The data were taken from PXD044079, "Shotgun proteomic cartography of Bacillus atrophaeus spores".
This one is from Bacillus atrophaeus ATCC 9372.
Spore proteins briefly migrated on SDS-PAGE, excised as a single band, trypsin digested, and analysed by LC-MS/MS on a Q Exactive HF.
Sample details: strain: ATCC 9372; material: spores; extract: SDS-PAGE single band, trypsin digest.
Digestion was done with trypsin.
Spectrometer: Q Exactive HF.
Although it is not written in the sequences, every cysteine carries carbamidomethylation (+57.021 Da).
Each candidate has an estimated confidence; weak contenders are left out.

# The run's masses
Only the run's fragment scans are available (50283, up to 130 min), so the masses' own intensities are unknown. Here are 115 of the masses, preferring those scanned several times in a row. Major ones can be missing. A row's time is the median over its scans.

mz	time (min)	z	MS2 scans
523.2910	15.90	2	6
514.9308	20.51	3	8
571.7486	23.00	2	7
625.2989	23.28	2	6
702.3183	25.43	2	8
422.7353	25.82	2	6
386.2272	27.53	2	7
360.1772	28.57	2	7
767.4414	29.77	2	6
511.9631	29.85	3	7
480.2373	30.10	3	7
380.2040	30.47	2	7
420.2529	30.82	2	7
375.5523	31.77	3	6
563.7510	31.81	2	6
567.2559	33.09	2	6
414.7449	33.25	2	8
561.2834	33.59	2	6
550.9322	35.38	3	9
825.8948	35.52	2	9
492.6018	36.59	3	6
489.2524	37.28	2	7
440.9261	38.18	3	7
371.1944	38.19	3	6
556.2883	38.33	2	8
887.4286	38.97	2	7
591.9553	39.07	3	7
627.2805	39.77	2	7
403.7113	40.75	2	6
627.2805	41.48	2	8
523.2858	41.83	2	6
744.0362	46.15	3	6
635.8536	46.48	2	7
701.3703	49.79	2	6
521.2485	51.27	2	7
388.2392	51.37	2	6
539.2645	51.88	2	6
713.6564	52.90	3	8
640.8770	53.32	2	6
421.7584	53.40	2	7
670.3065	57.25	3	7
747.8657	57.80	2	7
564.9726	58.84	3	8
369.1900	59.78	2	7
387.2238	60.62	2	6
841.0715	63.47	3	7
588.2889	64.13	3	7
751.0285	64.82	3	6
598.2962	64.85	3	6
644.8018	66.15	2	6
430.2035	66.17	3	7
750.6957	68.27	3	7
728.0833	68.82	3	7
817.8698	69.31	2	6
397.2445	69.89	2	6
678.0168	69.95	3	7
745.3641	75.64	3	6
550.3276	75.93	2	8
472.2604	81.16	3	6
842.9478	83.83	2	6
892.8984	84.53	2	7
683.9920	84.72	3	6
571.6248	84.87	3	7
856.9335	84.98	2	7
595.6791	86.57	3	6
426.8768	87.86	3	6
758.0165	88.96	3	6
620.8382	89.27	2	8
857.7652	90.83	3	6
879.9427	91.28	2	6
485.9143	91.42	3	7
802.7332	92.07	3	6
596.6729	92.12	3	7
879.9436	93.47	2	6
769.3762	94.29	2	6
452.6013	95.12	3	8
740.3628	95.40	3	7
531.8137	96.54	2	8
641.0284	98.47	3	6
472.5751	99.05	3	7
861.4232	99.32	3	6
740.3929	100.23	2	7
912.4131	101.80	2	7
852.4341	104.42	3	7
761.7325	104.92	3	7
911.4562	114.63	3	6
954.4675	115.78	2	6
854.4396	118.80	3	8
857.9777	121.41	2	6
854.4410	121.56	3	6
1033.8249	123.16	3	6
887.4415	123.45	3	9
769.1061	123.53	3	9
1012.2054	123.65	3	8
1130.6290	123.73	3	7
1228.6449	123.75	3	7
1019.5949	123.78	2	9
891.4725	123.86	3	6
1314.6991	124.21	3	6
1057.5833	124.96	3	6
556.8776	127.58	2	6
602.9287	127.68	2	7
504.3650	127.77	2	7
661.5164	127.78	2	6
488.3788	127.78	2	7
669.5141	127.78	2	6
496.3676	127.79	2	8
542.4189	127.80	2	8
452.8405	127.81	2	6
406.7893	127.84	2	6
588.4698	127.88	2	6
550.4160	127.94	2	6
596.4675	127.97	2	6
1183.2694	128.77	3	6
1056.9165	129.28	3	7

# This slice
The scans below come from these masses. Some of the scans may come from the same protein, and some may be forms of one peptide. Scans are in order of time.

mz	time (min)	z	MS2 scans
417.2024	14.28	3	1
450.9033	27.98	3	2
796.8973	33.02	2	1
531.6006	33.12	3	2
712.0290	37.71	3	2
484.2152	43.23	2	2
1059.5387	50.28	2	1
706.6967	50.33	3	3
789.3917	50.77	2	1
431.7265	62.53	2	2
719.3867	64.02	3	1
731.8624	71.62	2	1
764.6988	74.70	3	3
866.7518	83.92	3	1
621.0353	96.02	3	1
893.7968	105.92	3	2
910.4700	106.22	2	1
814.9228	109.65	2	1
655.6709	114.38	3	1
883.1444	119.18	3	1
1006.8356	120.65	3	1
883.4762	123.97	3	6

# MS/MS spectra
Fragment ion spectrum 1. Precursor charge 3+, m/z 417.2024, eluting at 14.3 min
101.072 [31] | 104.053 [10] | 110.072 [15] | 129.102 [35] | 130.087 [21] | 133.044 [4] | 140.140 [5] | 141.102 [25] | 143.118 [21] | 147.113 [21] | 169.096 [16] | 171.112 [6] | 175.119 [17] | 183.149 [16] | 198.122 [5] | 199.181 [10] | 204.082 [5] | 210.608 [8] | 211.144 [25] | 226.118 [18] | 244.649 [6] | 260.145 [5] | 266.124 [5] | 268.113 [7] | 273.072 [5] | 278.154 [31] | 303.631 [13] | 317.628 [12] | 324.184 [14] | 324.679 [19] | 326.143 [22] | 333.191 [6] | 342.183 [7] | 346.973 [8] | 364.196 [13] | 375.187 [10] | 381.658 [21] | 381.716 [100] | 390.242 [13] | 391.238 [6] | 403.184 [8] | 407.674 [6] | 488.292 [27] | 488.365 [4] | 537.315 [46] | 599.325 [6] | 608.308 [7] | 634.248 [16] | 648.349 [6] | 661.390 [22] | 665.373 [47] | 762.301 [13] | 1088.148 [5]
Ranked matches:
  AGHHCAQPLMK, 99%
Interpreted peaks: 147.11 (y1 +K); 278.15 (y2 +M); 391.24 (y3 +L); 488.29 (y4 +P); 244.65 (y4++); 266.12 (b3 +AGH); 403.18 (b4 +H); 634.25 (b6 +CA); 317.63 (b6++); 762.30 (b7 +Q); 381.66 (b7++); 129.10 (y1-H2O); 130.09 (y1-NH3); 260.15 (y2-H2O); 599.33 (y5-NH3); 101.07 (a2); 375.19 (a4); 342.18 (int(PLM)); 104.05 (imm. M); 110.07 (imm. H); 133.04 (imm. C(cam))

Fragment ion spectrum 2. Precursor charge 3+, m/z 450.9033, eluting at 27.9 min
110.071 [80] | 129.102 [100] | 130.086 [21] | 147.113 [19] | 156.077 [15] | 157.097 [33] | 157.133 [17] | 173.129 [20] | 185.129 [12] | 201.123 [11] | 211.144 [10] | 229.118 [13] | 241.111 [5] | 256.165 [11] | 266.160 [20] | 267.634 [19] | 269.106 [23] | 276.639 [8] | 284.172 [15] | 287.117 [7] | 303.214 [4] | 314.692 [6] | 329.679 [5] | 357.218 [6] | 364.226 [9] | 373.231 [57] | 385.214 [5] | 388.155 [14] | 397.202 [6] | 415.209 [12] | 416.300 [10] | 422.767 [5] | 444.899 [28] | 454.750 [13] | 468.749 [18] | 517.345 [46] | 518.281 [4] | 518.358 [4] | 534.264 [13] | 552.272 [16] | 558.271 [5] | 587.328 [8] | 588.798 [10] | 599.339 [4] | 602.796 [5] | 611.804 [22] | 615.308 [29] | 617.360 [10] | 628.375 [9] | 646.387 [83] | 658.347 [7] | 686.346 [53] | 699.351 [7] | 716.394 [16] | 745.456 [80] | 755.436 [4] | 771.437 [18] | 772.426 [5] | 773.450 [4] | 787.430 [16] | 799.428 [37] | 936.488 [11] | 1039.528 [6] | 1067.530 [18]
Ranked matches:
  SLREEALHMHK, 99%
Interpreted peaks: 147.11 (y1 +K); 284.17 (y2 +H); 415.21 (y3 +M); 552.27 (y4 +H); 276.64 (y4++); 201.12 (b2 +SL); 615.31 (b5 +REE); 686.35 (b6 +A); 799.43 (b7 +L); 936.49 (b8 +H); 468.75 (b8++); 1067.53 (b9 +M); 534.26 (b9++); 602.80 (b10++ +H); 129.10 (y1-H2O); 130.09 (y1-NH3); 266.16 (y2-H2O); 397.20 (y3-H2O); 173.13 (a2); 658.35 (a6); 771.44 (a7); 1039.53 (a9); 444.90 (p-H2O+++); 110.07 (imm. H)
Probably co-isolated: GVVETLRK [z=2] - 157.10 (b2); 256.17 (b3); 303.21 (y2); 416.30 (y3); 517.35 (y4); 599.34 (b6); 646.39 (y5); 745.46 (y6); 755.44 (b7)

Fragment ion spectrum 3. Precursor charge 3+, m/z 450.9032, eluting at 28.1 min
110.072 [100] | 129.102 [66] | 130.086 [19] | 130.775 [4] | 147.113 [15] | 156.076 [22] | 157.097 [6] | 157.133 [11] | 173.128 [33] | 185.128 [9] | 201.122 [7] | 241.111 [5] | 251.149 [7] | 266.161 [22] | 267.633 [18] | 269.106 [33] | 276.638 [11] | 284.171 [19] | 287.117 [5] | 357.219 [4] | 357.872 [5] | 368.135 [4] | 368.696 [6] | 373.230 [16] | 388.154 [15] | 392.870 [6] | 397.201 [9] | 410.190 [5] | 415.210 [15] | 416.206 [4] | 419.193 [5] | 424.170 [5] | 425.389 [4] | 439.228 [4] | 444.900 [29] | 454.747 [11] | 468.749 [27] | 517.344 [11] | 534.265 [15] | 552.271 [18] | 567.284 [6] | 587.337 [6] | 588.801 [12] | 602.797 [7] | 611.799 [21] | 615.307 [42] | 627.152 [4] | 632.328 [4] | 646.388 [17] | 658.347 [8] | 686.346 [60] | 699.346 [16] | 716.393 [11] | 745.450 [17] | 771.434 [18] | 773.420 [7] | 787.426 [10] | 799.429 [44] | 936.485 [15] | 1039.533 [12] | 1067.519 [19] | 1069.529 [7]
Same precursor as scan 2 and at about the same time. Shared peaks include that scan's b9, b9++, b10++, y1, y2, y3, y4 and y4++.
Ranked matches:
  SLREEALHMHK, 99%
Interpreted peaks: 147.11 (y1 +K); 284.17 (y2 +H); 415.21 (y3 +M); 552.27 (y4 +H); 276.64 (y4++); 368.70 (y6++ +AL); 632.33 (y10++); 201.12 (b2 +SL); 357.22 (b3 +R); 615.31 (b5 +EE); 686.35 (b6 +A); 799.43 (b7 +L); 936.49 (b8 +H); 468.75 (b8++); 1067.52 (b9 +M); 534.27 (b9++); 602.80 (b10++ +H); 129.10 (y1-H2O); 130.09 (y1-NH3); 266.16 (y2-H2O); 397.20 (y3-H2O); 567.28 (y9-NH3++); 173.13 (a2); 658.35 (a6); 771.43 (a7); 1039.53 (a9); 444.90 (p-H2O+++); 157.13 (int(AL-CO)); 185.13 (int(AL)); 241.11 (int(HM-CO)); 251.15 (int(LH)); 269.11 (int(HM)); 110.07 (imm. H)

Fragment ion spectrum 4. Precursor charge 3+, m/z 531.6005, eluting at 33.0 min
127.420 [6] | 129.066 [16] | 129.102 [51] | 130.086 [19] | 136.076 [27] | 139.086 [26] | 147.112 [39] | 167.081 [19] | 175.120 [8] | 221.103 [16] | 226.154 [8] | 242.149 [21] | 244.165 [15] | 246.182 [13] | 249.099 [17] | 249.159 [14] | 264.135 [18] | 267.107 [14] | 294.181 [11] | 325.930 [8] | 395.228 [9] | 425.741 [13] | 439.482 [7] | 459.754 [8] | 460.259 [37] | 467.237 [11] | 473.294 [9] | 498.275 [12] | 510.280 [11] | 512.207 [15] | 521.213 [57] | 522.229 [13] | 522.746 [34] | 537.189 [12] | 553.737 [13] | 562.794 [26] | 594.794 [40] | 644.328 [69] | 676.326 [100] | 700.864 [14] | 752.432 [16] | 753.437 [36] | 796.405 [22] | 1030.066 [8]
Ranked matches:
  GAIYEGRPNGM(+15.99)NAVK, 90%
Interpreted peaks: 147.11 (y1 +K); 246.18 (y2 +V); 594.79 (y11++); 676.33 (y12++ +Y); 129.07 (b2 +GA); 242.15 (b3 +I); 129.10 (y1-H2O); 130.09 (y1-NH3); 562.79 (y11-CH4SO++); 644.33 (y12-CH4SO++); 136.08 (imm. Y)

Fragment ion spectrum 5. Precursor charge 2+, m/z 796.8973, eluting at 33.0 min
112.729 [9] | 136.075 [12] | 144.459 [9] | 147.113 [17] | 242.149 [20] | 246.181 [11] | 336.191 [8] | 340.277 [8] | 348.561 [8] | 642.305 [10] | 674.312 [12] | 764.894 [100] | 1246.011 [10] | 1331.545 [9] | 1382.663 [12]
Same neutral mass as scan 4, at another charge and at about the same time. Recurring here: scan 4's b3, y1 and y2.
Ranked matches:
  GAIYEGRPNGM(+15.99)NAVK, 60%
Interpreted peaks: 147.11 (y1 +K); 246.18 (y2 +V); 242.15 (b3 +GAI); 674.31 (b13++); 764.89 (p-CH4SO++); 136.08 (imm. Y)

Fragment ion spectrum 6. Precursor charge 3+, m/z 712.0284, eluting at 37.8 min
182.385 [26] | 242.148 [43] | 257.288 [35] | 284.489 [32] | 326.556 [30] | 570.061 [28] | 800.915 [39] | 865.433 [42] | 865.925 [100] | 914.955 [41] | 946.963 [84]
Against scan 4, the neutral mass is about 541.28 Da heavier. The peaks in common include scan 4's b3. Moved by the same mass, divided by the ion's charge: that scan's y11++ to 865.43 (y16++ here), y12++ to 946.96 (y17++ here).
Ranked matches:
  GAIYEGRPNGM(+15.99)NAVKNEVAK, 60%
Interpreted peaks: 800.92 (y15++); 865.43 (y16++ +E); 946.96 (y17++ +Y); 242.15 (b3 +GAI)

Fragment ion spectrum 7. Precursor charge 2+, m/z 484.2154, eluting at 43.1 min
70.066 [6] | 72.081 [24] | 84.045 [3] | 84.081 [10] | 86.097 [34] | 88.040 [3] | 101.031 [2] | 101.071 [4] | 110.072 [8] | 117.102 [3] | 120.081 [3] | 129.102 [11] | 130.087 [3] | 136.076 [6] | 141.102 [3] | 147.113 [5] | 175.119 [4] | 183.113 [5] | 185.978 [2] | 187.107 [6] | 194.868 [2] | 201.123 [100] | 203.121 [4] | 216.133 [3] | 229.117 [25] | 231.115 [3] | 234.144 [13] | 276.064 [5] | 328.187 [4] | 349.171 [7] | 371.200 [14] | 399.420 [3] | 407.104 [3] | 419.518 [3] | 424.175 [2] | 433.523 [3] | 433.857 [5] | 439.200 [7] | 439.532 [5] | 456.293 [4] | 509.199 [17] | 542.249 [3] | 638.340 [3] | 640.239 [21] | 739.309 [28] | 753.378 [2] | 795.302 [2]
Ranked matches:
  DIVMCDSK, 99%
Interpreted peaks: 147.11 (y1 +K); 234.14 (y2 +S); 349.17 (y3 +D); 509.20 (y4 +C); 640.24 (y5 +M); 739.31 (y6 +V); 229.12 (b2 +DI); 328.19 (b3 +V); 129.10 (y1-H2O); 130.09 (y1-NH3); 216.13 (y2-H2O); 88.04 (a1); 201.12 (a2); 203.12 (int(VM-CO)); 231.12 (int(VM)); 276.06 (int(CD)); 407.10 (int(MCD)); 72.08 (imm. V); 84.08 (imm. K-NH3); 86.10 (imm. L/I)

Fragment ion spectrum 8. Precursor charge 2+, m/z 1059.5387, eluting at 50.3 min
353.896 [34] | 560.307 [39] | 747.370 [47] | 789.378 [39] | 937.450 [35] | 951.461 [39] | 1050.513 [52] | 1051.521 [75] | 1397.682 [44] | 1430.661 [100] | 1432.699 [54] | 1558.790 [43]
Ranked matches:
  GAIYEGRPNGMNAVKNEVAK, 60%
Interpreted peaks: 560.31 (y5); 747.37 (b7); 1430.66 (b14); 1558.79 (b15 +K)

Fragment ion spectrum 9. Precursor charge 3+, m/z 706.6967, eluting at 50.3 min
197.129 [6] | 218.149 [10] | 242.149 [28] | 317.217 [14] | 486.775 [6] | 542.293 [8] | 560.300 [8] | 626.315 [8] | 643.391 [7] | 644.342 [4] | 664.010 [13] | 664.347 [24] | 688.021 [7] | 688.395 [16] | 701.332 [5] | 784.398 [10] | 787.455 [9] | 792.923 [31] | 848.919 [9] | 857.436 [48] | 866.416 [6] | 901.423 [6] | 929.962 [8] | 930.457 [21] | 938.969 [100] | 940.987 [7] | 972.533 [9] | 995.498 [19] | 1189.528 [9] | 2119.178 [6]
Compared with scan 4, the neutral mass is about 525.29 Da heavier. Shared peaks include scan 4's b3. Moved by the same mass, divided by the ion's charge: scan 4's y11++ to 857.44 (y16++ here), y12++ to 938.97 (y17++ here).
Ranked matches:
  GAIYEGRPNGMNAVKNEVAK, 99%
Interpreted peaks: 218.15 (y2 +AK); 317.22 (y3 +V); 560.30 (y5 +NE); 688.40 (y6 +K); 787.46 (y7 +V); 972.53 (y9 +NA); 486.78 (y9++); 792.92 (y15++); 857.44 (y16++ +E); 938.97 (y17++ +Y); 626.32 (y17+++); 995.50 (y18++ +I); 664.01 (y18+++); 242.15 (b3 +GAI); 901.42 (b17++); 542.29 (y5-H2O); 784.40 (y15-NH3++); 848.92 (y16-NH3++); 929.96 (y17-H2O++); 930.46 (y17-NH3++); 664.35 (y18+++ 13C)

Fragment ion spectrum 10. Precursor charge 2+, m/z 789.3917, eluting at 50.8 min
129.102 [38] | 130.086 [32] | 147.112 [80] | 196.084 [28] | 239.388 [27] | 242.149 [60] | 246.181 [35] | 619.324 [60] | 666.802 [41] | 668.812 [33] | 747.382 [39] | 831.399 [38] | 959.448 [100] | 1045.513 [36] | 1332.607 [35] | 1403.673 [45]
Compared with scan 4, this peptide measures about 15.01 Da lighter. Recurring here: scan 4's b3, y1 and y2. Shifted by that mass, divided by the ion's charge: scan 4's y12++ to 668.81.
Ranked matches:
  GAIYEGRPN(+0.98)GMNAVK, 90%
Interpreted peaks: 147.11 (y1 +K); 246.18 (y2 +V); 619.32 (y6); 831.40 (y8 +PN(+0.98)); 668.81 (y12++); 242.15 (b3 +GAI); 747.38 (b7); 959.45 (b9 +PN(+0.98)); 1332.61 (b13); 666.80 (b13++); 129.10 (y1-H2O); 130.09 (y1-NH3)

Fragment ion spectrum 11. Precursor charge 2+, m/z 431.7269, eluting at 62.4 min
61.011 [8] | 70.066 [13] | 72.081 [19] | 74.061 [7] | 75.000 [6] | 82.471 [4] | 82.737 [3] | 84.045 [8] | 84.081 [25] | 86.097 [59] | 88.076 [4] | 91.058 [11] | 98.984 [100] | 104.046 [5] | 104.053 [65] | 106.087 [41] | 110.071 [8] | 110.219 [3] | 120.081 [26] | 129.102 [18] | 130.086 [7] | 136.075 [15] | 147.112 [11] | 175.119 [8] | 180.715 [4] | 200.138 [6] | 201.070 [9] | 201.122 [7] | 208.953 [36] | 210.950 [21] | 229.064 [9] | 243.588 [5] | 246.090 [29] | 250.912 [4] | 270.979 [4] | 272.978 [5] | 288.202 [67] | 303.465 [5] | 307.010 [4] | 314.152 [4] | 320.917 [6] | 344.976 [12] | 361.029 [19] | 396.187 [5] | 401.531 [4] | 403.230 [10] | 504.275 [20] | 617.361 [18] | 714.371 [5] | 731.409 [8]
Ranked matches:
  MNITDIR, 99%
Interpreted peaks: 175.12 (y1 +R); 288.20 (y2 +I); 403.23 (y3 +D); 504.28 (y4 +T); 617.36 (y5 +I); 731.41 (y6 +N); 246.09 (b2 +MN); 714.37 (y6-NH3); 229.06 (b2-NH3); 74.06 (imm. T); 86.10 (imm. L/I); 104.05 (imm. M)

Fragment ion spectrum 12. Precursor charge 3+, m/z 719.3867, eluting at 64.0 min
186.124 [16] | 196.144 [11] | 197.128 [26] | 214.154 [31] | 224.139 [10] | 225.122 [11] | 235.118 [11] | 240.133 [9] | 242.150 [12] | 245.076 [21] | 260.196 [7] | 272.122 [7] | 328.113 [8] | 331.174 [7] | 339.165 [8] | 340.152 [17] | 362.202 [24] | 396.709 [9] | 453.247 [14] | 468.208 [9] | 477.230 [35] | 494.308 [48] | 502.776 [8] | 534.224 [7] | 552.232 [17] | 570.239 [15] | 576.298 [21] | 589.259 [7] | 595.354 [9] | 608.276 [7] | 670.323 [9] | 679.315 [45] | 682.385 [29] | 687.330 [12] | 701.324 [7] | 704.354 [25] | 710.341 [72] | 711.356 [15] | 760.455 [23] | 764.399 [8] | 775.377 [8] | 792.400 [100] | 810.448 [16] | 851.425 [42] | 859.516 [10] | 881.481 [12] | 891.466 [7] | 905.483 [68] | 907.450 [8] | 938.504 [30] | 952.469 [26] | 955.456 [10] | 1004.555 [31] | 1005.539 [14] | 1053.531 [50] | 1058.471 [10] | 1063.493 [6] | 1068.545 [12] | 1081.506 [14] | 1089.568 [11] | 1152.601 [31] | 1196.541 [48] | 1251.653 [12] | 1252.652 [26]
Ranked matches:
  IAHDNGAIIVVDGAQSTPHIK, 99%
Interpreted peaks: 260.20 (y2 +IK); 494.31 (y4 +PH); 595.35 (y5 +T); 682.39 (y6 +S); 810.45 (y7 +Q); 881.48 (y8 +A); 938.50 (y9 +G); 1053.53 (y10 +D); 1152.60 (y11 +V); 1251.65 (y12 +V); 608.28 (b6); 679.32 (b7 +A); 792.40 (b8 +I); 396.71 (b8++); 905.48 (b9 +I); 453.25 (b9++); 1004.56 (b10 +V); 502.78 (b10++); 1005.54 (b20++); 534.22 (b5-NH3); 775.38 (b8-NH3); 764.40 (a8); 235.12 (int(PH)); 272.12 (int(VDG))
Probably co-isolated: QLDETFQVDSQK [z=2] - 242.15 (b2); 362.20 (y3); 477.23 (y4); 576.30 (y5); 704.35 (y6); 851.43 (y7); 952.47 (y8); 1196.54 (y10)

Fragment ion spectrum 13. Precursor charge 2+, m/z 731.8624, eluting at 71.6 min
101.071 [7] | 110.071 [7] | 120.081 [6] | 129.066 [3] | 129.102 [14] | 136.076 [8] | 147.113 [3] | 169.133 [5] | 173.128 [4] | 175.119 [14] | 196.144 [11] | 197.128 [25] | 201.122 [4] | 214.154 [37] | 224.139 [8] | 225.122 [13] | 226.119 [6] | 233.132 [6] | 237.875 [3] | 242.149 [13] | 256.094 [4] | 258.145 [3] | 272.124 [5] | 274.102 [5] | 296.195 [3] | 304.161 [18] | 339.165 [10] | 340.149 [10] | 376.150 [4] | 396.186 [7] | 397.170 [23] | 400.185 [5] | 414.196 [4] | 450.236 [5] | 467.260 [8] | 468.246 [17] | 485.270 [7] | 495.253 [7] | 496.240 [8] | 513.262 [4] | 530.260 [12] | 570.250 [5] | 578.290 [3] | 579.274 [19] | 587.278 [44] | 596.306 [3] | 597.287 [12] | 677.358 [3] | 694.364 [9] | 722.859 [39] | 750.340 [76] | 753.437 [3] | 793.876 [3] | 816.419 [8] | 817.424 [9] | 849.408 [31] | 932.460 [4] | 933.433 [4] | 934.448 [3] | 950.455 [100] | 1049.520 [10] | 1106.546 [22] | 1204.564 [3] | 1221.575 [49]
Ranked matches:
  QLDGVTVYGPEER, 99%
Interpreted peaks: 175.12 (y1 +R); 304.16 (y2 +E); 530.26 (y4 +PE); 587.28 (y5 +G); 750.34 (y6 +Y); 849.41 (y7 +V); 950.46 (y8 +T); 1049.52 (y9 +V); 1106.55 (y10 +G); 1221.58 (y11 +D); 242.15 (b2 +QL); 414.20 (b4 +DG); 513.26 (b5 +V); 570.25 (y5-NH3); 933.43 (y8-NH3); 224.14 (b2-H2O); 225.12 (b2-NH3); 339.17 (b3-H2O); 340.15 (b3-NH3); 396.19 (b4-H2O); 397.17 (b4-NH3); 495.25 (b5-H2O); 496.24 (b5-NH3); 596.31 (b6-H2O); 597.29 (b6-NH3); 101.07 (a1); 214.15 (a2); 485.27 (a5); 722.86 (p-H2O++); 173.13 (int(VT-CO)); 201.12 (int(VT)); 258.15 (int(GVT)); 272.12 (int(DGV)); 136.08 (imm. Y)

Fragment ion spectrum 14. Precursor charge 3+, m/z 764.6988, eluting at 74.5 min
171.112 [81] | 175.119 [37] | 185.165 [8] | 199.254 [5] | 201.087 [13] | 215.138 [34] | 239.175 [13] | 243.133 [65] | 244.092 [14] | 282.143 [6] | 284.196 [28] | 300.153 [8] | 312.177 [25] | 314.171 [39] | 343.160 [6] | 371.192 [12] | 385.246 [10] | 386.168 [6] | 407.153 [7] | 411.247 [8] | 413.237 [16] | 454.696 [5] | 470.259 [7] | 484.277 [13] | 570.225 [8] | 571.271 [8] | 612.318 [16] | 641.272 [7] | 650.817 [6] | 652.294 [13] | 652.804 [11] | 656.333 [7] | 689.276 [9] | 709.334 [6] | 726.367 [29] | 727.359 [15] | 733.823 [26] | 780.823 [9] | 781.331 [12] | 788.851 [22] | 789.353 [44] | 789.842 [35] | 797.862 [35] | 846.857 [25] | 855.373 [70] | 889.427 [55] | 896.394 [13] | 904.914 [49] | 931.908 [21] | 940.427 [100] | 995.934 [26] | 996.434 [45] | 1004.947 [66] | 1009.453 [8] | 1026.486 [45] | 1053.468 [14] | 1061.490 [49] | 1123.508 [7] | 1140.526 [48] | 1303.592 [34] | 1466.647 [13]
Ranked matches:
  AVIEAVDQYYNHYNSNVHR, 99%
Interpreted peaks: 175.12 (y1 +R); 312.18 (y2 +H); 411.25 (y3 +V); 612.32 (y5 +SN); 726.37 (y6 +N); 889.43 (y7 +Y); 1026.49 (y8 +H); 1140.53 (y9 +N); 1303.59 (y10 +Y); 652.29 (y10++); 1466.65 (y11 +Y); 733.82 (y11++); 797.86 (y12++ +Q); 855.37 (y13++ +D); 904.91 (y14++ +V); 940.43 (y15++ +A); 1004.95 (y16++ +E); 1061.49 (y17++ +I); 171.11 (b2 +AV); 284.20 (b3 +I); 413.24 (b4 +E); 484.28 (b5 +A); 709.33 (y6-NH3); 1009.45 (y8-NH3); 1123.51 (y9-NH3); 788.85 (y12-H2O++); 789.35 (y12-NH3++); 846.86 (y13-NH3++); 896.39 (y14-NH3++); 931.91 (y15-NH3++); 995.93 (y16-H2O++); 996.43 (y16-NH3++); 385.25 (a4); 201.09 (int(EA)); 215.14 (int(IE-CO)); 243.13 (int(IE)); 244.09 (int(DQ)); 282.14 (int(EAV-H2O)); 300.15 (int(EAV)); 314.17 (int(IEA)); 343.16 (int(VDQ)); 407.15 (int(DQY))

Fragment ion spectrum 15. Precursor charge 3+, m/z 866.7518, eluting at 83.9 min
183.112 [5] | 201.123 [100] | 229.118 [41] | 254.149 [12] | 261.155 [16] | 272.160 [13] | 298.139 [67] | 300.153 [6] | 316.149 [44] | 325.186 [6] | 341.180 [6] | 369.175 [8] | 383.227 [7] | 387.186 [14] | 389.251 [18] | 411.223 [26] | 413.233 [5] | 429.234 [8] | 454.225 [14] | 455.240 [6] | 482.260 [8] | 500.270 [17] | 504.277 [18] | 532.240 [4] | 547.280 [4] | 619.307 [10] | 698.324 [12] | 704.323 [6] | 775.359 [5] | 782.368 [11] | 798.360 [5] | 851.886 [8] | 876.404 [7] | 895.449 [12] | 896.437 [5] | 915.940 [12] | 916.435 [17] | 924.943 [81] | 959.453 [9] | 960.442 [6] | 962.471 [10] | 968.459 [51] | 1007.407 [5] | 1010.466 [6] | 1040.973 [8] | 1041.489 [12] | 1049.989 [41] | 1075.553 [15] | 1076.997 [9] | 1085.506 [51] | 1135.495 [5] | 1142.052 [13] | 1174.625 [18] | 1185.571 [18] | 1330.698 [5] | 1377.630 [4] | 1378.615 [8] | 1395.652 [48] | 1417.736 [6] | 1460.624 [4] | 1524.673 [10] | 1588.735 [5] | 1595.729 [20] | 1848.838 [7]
Ranked matches:
  DLSLAYSPGVAEPCKDIYDDKNK, 99%
Interpreted peaks: 261.16 (y2 +NK); 389.25 (y3 +K); 504.28 (y4 +D); 619.31 (y5 +D); 782.37 (y6 +Y); 895.45 (y7 +I); 1010.47 (y8 +D); 1395.65 (y11 +PCK); 698.32 (y11++); 1595.73 (y13 +AE); 798.36 (y13++); 876.40 (y15++ +GV); 924.94 (y16++ +P); 968.46 (y17++ +S); 1049.99 (y18++ +Y); 1085.51 (y19++ +A); 1142.05 (y20++ +L); 1185.57 (y21++ +S); 229.12 (b2 +DL); 316.15 (b3 +S); 429.23 (b4 +L); 500.27 (b5 +A); 1377.63 (y11-H2O); 1378.62 (y11-NH3); 915.94 (y16-H2O++); 916.44 (y16-NH3++); 959.45 (y17-H2O++); 1040.97 (y18-H2O++); 1041.49 (y18-NH3++); 1077.00 (y19-NH3++); 298.14 (b3-H2O); 411.22 (b4-H2O); 482.26 (b5-H2O); 201.12 (a2); 254.15 (int(PGV)); 272.16 (int(SLA)); 300.15 (int(VAE)); 325.19 (int(PGVA)); 341.18 (int(SPGV))

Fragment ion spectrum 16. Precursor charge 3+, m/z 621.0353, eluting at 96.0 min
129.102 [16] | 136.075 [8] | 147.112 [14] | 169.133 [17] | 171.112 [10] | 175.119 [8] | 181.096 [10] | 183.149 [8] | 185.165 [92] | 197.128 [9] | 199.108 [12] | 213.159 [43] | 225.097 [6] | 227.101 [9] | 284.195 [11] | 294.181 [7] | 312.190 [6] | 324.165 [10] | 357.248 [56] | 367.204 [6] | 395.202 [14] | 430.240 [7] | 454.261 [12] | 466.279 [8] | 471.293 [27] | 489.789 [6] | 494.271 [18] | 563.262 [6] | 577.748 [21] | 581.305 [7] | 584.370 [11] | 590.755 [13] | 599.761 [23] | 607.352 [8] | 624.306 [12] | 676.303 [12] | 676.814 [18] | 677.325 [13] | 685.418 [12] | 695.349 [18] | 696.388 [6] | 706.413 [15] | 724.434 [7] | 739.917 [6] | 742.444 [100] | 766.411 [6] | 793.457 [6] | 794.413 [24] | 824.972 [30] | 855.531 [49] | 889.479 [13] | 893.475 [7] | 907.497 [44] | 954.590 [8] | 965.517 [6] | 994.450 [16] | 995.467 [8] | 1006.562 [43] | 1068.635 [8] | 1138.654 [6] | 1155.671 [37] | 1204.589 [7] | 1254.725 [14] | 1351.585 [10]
Ranked matches:
  IVAVSHVSNVLGTINPIK, 99%
Interpreted peaks: 147.11 (y1 +K); 357.25 (y3 +PI); 471.29 (y4 +N); 584.37 (y5 +I); 685.42 (y6 +T); 742.44 (y7 +G); 855.53 (y8 +L); 954.59 (y9 +V); 1068.64 (y10 +N); 1155.67 (y11 +S); 1254.73 (y12 +V); 739.92 (y14++ +SH); 824.97 (y16++ +AV); 213.16 (b2 +IV); 284.20 (b3 +A); 607.35 (b6 +VSH); 706.41 (b7 +V); 793.46 (b8 +S); 907.50 (b9 +N); 1006.56 (b10 +V); 129.10 (y1-H2O); 724.43 (y7-H2O); 1138.65 (y11-NH3); 889.48 (b9-H2O); 185.17 (a2); 171.11 (int(VA)); 225.10 (int(SH)); 324.17 (int(VSH)); 395.20 (int(AVSH))

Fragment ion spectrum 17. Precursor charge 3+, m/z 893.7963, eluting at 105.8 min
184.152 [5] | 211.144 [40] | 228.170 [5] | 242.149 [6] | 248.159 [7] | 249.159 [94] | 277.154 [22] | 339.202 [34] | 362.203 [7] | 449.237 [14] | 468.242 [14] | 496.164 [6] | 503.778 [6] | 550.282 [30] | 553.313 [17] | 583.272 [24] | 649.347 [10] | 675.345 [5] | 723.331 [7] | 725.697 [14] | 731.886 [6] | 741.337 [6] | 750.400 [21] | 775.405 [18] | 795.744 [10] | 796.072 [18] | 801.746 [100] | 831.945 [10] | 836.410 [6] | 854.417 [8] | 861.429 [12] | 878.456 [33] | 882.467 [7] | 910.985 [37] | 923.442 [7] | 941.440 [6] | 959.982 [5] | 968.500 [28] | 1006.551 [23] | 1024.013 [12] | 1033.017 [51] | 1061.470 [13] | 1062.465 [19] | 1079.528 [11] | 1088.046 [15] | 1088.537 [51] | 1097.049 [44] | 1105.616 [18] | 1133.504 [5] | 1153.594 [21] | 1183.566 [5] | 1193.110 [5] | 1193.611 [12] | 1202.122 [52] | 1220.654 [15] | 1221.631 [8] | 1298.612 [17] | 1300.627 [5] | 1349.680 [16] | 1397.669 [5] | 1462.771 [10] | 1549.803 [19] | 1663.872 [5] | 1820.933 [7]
Ranked matches:
  YIPLQEDGTLSLEDVKQTVTSNTK, 99%
Interpreted peaks: 248.16 (y2 +TK); 362.20 (y3 +N); 449.24 (y4 +S); 550.28 (y5 +T); 649.35 (y6 +V); 750.40 (y7 +T); 878.46 (y8 +Q); 1006.55 (y9 +K); 503.78 (y9++); 1105.62 (y10 +V); 553.31 (y10++); 1220.65 (y11 +D); 1349.68 (y12 +E); 675.35 (y12++); 1462.77 (y13 +L); 731.89 (y13++); 1549.80 (y14 +S); 775.41 (y14++); 831.95 (y15++ +L); 882.47 (y16++ +T); 1820.93 (y17 +G); 910.99 (y17++); 968.50 (y18++ +D); 1033.02 (y19++ +E); 1097.05 (y20++ +Q); 1153.59 (y21++ +L); 1202.12 (y22++ +P); 801.75 (y22+++); 277.15 (b2 +YI); 861.43 (y8-NH3); 959.98 (y18-NH3++); 1024.01 (y19-H2O++); 1088.05 (y20-H2O++); 1088.54 (y20-NH3++); 1193.11 (y22-H2O++); 1193.61 (y22-NH3++); 249.16 (a2); 211.14 (int(IP)); 228.17 (int(VK)); 242.15 (int(LQ)); 339.20 (int(PLQ)); 468.24 (int(PLQE)); 583.27 (int(PLQED))

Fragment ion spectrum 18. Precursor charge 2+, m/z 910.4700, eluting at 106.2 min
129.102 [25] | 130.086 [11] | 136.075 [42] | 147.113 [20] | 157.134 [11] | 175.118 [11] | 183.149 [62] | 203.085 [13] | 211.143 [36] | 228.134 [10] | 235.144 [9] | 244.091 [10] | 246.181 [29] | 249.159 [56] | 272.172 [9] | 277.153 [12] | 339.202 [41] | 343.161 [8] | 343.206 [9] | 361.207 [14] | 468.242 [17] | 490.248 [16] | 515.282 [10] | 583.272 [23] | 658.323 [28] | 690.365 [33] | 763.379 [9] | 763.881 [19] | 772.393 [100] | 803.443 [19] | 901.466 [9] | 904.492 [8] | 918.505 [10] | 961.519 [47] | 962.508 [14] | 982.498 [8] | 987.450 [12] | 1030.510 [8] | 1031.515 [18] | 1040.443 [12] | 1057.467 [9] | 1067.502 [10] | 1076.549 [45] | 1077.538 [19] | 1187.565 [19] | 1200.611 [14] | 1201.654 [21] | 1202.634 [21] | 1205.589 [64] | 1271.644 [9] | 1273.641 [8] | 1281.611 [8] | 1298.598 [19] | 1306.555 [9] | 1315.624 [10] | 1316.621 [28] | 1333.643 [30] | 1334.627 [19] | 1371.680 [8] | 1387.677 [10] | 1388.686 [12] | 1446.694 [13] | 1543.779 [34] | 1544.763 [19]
Against scan 17, this peptide measures about 859.44 Da lighter. Recurring here: scan 17's b2. Shifted by that mass: scan 17's y9 to 147.11 (y1 here), y10 to 246.18 (y2 here), y11 to 361.21 (y3 here), y12 to 490.25 (y4 here), y14 to 690.37 (y6 here).
Ranked matches:
  YIPLQEDGTLSLEDVK, 99%
Interpreted peaks: 147.11 (y1 +K); 246.18 (y2 +V); 361.21 (y3 +D); 490.25 (y4 +E); 690.37 (y6 +SL); 803.44 (y7 +L); 904.49 (y8 +T); 961.52 (y9 +G); 1076.55 (y10 +D); 1205.59 (y11 +E); 1333.64 (y12 +Q); 1543.78 (y14 +PL); 772.39 (y14++); 277.15 (b2 +YI); 129.10 (y1-H2O); 130.09 (y1-NH3); 1187.57 (y11-H2O); 1315.62 (y12-H2O); 1316.62 (y12-NH3); 658.32 (y12-H2O++); 763.38 (y14-H2O++); 763.88 (y14-NH3++); 249.16 (a2); 901.47 (p-H2O++); 183.15 (int(IP-CO)); 211.14 (int(IP)); 339.20 (int(PLQ)); 468.24 (int(PLQE)); 583.27 (int(PLQED)); 136.08 (imm. Y)

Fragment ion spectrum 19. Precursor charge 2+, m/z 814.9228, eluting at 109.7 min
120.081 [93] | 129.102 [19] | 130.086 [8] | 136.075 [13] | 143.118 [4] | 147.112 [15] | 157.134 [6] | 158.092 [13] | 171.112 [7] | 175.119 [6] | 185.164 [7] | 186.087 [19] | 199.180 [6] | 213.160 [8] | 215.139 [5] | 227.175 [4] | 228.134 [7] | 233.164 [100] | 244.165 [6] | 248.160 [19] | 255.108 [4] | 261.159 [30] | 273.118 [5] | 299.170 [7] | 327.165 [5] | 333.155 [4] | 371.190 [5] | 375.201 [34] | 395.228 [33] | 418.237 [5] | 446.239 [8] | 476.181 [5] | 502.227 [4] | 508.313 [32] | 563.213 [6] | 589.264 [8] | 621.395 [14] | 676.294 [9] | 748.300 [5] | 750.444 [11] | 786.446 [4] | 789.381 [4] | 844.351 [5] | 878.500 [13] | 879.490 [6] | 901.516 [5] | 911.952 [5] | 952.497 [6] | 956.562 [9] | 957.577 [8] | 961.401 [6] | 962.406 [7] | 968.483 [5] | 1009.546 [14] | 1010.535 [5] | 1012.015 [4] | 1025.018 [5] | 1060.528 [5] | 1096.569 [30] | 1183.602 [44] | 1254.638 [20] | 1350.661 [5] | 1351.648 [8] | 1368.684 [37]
Ranked matches:
  FINASSMQEIIFTK, 99%
Interpreted peaks: 147.11 (y1 +K); 248.16 (y2 +T); 395.23 (y3 +F); 508.31 (y4 +I); 621.40 (y5 +I); 750.44 (y6 +E); 878.50 (y7 +Q); 1009.55 (y8 +M); 1096.57 (y9 +S); 1183.60 (y10 +S); 1254.64 (y11 +A); 1368.68 (y12 +N); 261.16 (b2 +FI); 375.20 (b3 +N); 446.24 (b4 +A); 129.10 (y1-H2O); 130.09 (y1-NH3); 1350.66 (y12-H2O); 1351.65 (y12-NH3); 233.16 (a2); 158.09 (int(NA-CO)); 186.09 (int(NA)); 199.18 (int(II-CO)); 227.18 (int(II)); 228.13 (int(IN)); 255.11 (int(NAS-H2O)); 273.12 (int(NAS)); 299.17 (int(INA)); 371.19 (int(QEI)); 476.18 (int(SMQE)); 120.08 (imm. F)

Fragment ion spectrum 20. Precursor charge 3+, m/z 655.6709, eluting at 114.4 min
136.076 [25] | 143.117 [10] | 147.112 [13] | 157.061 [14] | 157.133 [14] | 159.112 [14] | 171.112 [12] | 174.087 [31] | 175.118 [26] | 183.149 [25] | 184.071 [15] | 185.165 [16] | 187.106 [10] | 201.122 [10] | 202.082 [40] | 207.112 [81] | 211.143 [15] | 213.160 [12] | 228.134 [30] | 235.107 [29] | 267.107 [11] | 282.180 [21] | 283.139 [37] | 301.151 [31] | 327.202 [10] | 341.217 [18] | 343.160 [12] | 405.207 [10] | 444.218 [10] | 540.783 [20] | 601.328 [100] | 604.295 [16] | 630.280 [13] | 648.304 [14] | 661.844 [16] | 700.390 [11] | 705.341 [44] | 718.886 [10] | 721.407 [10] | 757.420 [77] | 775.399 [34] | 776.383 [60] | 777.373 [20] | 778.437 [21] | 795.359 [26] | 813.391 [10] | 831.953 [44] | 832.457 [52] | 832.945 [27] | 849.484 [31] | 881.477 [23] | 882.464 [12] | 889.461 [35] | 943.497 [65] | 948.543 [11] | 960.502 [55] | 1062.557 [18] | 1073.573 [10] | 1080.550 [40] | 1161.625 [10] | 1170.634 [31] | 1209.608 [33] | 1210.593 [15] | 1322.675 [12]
Ranked matches:
  SFAGVDAFPIALATNDVEK, 99%
Interpreted peaks: 147.11 (y1 +K); 604.30 (y5); 705.34 (y6 +T); 776.38 (y7 +A); 889.46 (y8 +L); 960.50 (y9 +A); 1073.57 (y10 +I); 1170.63 (y11 +P); 235.11 (b2 +SF); 648.30 (b7); 795.36 (b8 +F); 444.22 (b5-H2O); 630.28 (b7-H2O); 207.11 (a2); 228.13 (int(AGV)); 282.18 (int(PIA)); 343.16 (int(AGVD))

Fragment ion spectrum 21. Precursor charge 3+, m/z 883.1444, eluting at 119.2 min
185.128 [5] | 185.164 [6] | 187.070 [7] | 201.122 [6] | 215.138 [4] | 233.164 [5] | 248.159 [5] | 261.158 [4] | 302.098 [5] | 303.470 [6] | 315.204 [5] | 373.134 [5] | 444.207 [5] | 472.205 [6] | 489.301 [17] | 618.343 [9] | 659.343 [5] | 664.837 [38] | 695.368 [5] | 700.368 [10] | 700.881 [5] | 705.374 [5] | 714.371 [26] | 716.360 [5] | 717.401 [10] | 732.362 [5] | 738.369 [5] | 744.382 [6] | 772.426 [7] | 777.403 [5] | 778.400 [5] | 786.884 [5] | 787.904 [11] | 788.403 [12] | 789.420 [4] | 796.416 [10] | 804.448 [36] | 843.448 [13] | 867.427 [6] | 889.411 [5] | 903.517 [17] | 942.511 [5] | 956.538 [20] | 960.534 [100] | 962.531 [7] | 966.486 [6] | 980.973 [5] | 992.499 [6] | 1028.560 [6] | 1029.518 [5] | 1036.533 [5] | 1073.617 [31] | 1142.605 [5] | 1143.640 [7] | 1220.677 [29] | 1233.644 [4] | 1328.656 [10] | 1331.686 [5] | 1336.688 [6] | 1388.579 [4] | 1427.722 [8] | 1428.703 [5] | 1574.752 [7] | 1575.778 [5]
Ranked matches:
  KDGSLKDVIADADVFIGVSVEGALTK, 99%
Interpreted peaks: 248.16 (y2 +TK); 489.30 (y5 +GAL); 618.34 (y6 +E); 717.40 (y7 +V); 804.45 (y8 +S); 903.52 (y9 +V); 960.53 (y10 +G); 1073.62 (y11 +I); 1220.68 (y12 +F); 744.38 (b7); 843.45 (b8 +V); 956.54 (b9 +I); 1142.61 (b11 +AD); 1328.66 (b13 +AD); 664.84 (b13++); 1427.72 (b14 +V); 714.37 (b14++); 787.90 (b15++ +F); 942.51 (y10-H2O); 705.37 (b14-H2O++); 185.13 (int(IA)); 187.07 (int(AD)); 201.12 (int(SL)); 215.14 (int(LT)); 233.16 (int(FI-CO)); 261.16 (int(FI)); 302.10 (int(DAD)); 373.13 (int(ADAD)); 788.40 (b15++ 13C)

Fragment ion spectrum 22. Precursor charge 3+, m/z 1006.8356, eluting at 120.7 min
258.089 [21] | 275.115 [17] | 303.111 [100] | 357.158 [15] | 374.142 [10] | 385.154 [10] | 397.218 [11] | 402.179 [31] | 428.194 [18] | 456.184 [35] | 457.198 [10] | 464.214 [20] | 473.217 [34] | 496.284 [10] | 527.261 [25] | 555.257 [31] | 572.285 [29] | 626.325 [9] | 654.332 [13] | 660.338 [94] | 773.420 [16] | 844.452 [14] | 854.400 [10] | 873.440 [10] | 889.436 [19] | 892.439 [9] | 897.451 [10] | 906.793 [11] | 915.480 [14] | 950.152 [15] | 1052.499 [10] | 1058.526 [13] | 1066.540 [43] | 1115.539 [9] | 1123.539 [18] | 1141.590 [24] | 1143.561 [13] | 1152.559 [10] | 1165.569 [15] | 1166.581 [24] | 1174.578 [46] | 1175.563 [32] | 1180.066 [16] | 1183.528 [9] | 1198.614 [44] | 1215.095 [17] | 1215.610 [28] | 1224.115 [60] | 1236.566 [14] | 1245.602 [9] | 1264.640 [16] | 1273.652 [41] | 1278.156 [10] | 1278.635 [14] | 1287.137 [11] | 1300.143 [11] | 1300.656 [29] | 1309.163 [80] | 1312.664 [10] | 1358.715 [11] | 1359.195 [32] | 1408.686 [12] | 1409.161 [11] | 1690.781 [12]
Ranked matches:
  GNMVAVVTDGTAVLGLGNIGPEAALPVMEGK with a calcium ion in place of two protons (+37.947 Da); the site is not settled, 40%
Interpreted peaks: 464.21 (y4); 660.34 (y6 +PV); 773.42 (y7 +L); 844.45 (y8 +A); 915.48 (y9 +A); 1236.57 (y12 +GPE(+37.95)); 1066.54 (y22++); 1174.58 (y24++ +TD); 1224.12 (y25++ +V); 1273.65 (y26++ +V); 1309.16 (y27++ +A); 1358.72 (y28++ +V); 303.11 (b3 +GNM); 402.18 (b4 +V); 473.22 (b5 +A); 572.29 (b6 +V); 1215.61 (b13); 1115.54 (y23-NH3++); 1165.57 (y24-H2O++); 1215.10 (y25-H2O++); 1264.64 (y26-H2O++); 1300.14 (y27-H2O++); 1300.66 (y27-NH3++); 385.15 (b4-NH3); 456.18 (b5-NH3); 555.26 (b6-NH3); 654.33 (b7-NH3); 275.12 (a3)

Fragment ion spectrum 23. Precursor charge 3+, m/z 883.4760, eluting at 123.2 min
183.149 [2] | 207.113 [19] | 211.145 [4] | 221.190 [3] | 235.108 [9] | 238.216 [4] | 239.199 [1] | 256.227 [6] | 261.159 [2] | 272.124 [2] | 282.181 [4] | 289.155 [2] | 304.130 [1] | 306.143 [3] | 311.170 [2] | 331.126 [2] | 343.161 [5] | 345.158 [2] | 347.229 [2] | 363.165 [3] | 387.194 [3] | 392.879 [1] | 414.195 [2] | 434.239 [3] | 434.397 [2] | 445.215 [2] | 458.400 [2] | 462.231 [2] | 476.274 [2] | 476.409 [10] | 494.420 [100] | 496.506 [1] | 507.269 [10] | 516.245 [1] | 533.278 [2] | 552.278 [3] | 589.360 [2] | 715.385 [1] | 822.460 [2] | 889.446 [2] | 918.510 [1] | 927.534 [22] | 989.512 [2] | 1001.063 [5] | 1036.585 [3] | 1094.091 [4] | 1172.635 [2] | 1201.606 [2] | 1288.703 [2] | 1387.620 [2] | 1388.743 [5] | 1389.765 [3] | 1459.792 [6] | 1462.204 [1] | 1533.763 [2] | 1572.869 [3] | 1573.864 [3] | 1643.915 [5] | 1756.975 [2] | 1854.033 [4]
Compared with scan 20, this peptide measures about 683.42 Da heavier. The peaks in common include that scan's b2. Shifted by that mass: that scan's y6 to 1388.74 (y12 here), y7 to 1459.79 (y13 here), y8 to 1572.87 (y14 here), y9 to 1643.92 (y15 here), y10 to 1756.98 (y16 here).
Ranked matches:
  SFAGVDAFPIALATNDVEKIIETVK, 99%
Interpreted peaks: 347.23 (y3 +TVK); 476.27 (y4 +E); 589.36 (y5 +I); 1388.74 (y12); 1459.79 (y13 +A); 1572.87 (y14 +L); 1643.92 (y15 +A); 822.46 (y15++); 1756.98 (y16 +I); 1854.03 (y17 +P); 927.53 (y17++); 1001.06 (y18++ +F); 1036.59 (y19++ +A); 1094.09 (y20++ +D); 235.11 (b2 +SF); 306.14 (b3 +A); 363.17 (b4 +G); 462.23 (b5 +V); 918.51 (y17-H2O++); 345.16 (b4-H2O); 207.11 (a2); 434.24 (a5); 272.12 (int(GVD)); 282.18 (int(PIA)); 343.16 (int(AGVD)); 1573.86 (y14 13C)

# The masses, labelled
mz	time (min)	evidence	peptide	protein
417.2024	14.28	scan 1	AGHHCAQPLMK	Cysteine desulfurase (A0ABM5M154)
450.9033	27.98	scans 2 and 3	SLREEALHMHK	NADP-dependent malic enzyme (Conversion of malate into pyruvate) (A0ABN3ZC88)
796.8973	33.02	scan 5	GAIYEGRPNGM(+15.99)NAVK (uncertain)	NADP-dependent malic enzyme (Conversion of malate into pyruvate) (A0ABN3ZC88), if the peptide is right
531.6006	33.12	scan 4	GAIYEGRPNGM(+15.99)NAVK	NADP-dependent malic enzyme (Conversion of malate into pyruvate) (A0ABN3ZC88)
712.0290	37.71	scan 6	GAIYEGRPNGM(+15.99)NAVKNEVAK (uncertain)	NADP-dependent malic enzyme (Conversion of malate into pyruvate) (A0ABN3ZC88), if the peptide is right
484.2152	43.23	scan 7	DIVMCDSK	NADP-dependent malic enzyme (Conversion of malate into pyruvate) (A0ABN3ZC88)
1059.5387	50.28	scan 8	GAIYEGRPNGMNAVKNEVAK (uncertain)	NADP-dependent malic enzyme (Conversion of malate into pyruvate) (A0ABN3ZC88), if the peptide is right
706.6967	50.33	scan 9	GAIYEGRPNGMNAVKNEVAK	NADP-dependent malic enzyme (Conversion of malate into pyruvate) (A0ABN3ZC88)
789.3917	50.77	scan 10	GAIYEGRPN(+0.98)GMNAVK	NADP-dependent malic enzyme (Conversion of malate into pyruvate) (A0ABN3ZC88)
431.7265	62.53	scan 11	MNITDIR	Cysteine desulfurase (A0ABM5M154)
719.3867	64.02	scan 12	IAHDNGAIIVVDGAQSTPHIK	Cysteine desulfurase (A0ABM5M154)
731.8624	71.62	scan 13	QLDGVTVYGPEER	Cysteine desulfurase (A0ABM5M154)
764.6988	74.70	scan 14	AVIEAVDQYYNHYNSNVHR	Cysteine desulfurase (A0ABM5M154)
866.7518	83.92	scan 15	DLSLAYSPGVAEPCKDIYDDKNK	NADP-dependent malic enzyme (Conversion of malate into pyruvate) (A0ABN3ZC88)
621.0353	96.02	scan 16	IVAVSHVSNVLGTINPIK	Cysteine desulfurase (A0ABM5M154)
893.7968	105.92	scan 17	YIPLQEDGTLSLEDVKQTVTSNTK	Cysteine desulfurase (A0ABM5M154)
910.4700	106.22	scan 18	YIPLQEDGTLSLEDVK	Cysteine desulfurase (A0ABM5M154)
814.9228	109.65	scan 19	FINASSMQEIIFTK	Cysteine desulfurase (A0ABM5M154)
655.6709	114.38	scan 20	SFAGVDAFPIALATNDVEK	NADP-dependent malic enzyme (Conversion of malate into pyruvate) (A0ABN3ZC88)
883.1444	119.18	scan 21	KDGSLKDVIADADVFIGVSVEGALTK	NADP-dependent malic enzyme (Conversion of malate into pyruvate) (A0ABN3ZC88)
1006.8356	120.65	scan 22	GNMVAVVTDGTAVLGLGNIGPEAALPVMEGK with a calcium ion in place of two protons (+37.947 Da) (unlocalised) (only a guess)	NADP-dependent malic enzyme (Conversion of malate into pyruvate) (A0ABN3ZC88), if the peptide is right
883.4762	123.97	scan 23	SFAGVDAFPIALATNDVEKIIETVK	NADP-dependent malic enzyme (Conversion of malate into pyruvate) (A0ABN3ZC88)

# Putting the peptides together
- Scans 1, 11, 12, 13, 14, 16, 17, 18 and 19: 9 peptides of Cysteine desulfurase (BATR1942_14260, A0ABM5M154). These scans cover residues 1-7, 36-54, 77-90, 141-182, 187-207, 316-328 and 357-367 of its 406 residues.
- Scans 2, 3, 4, 7, 9, 10, 15, 20, 21 and 23: 8 peptides of NADP-dependent malic enzyme (Conversion of malate into pyruvate) (BATR1942_12395, A0ABN3ZC88). These scans cover residues 2-12, 31-53, 97-121, 210-237 and 244-269 of its 410 residues. Scans 5, 6, 8 and 22 may belong here too.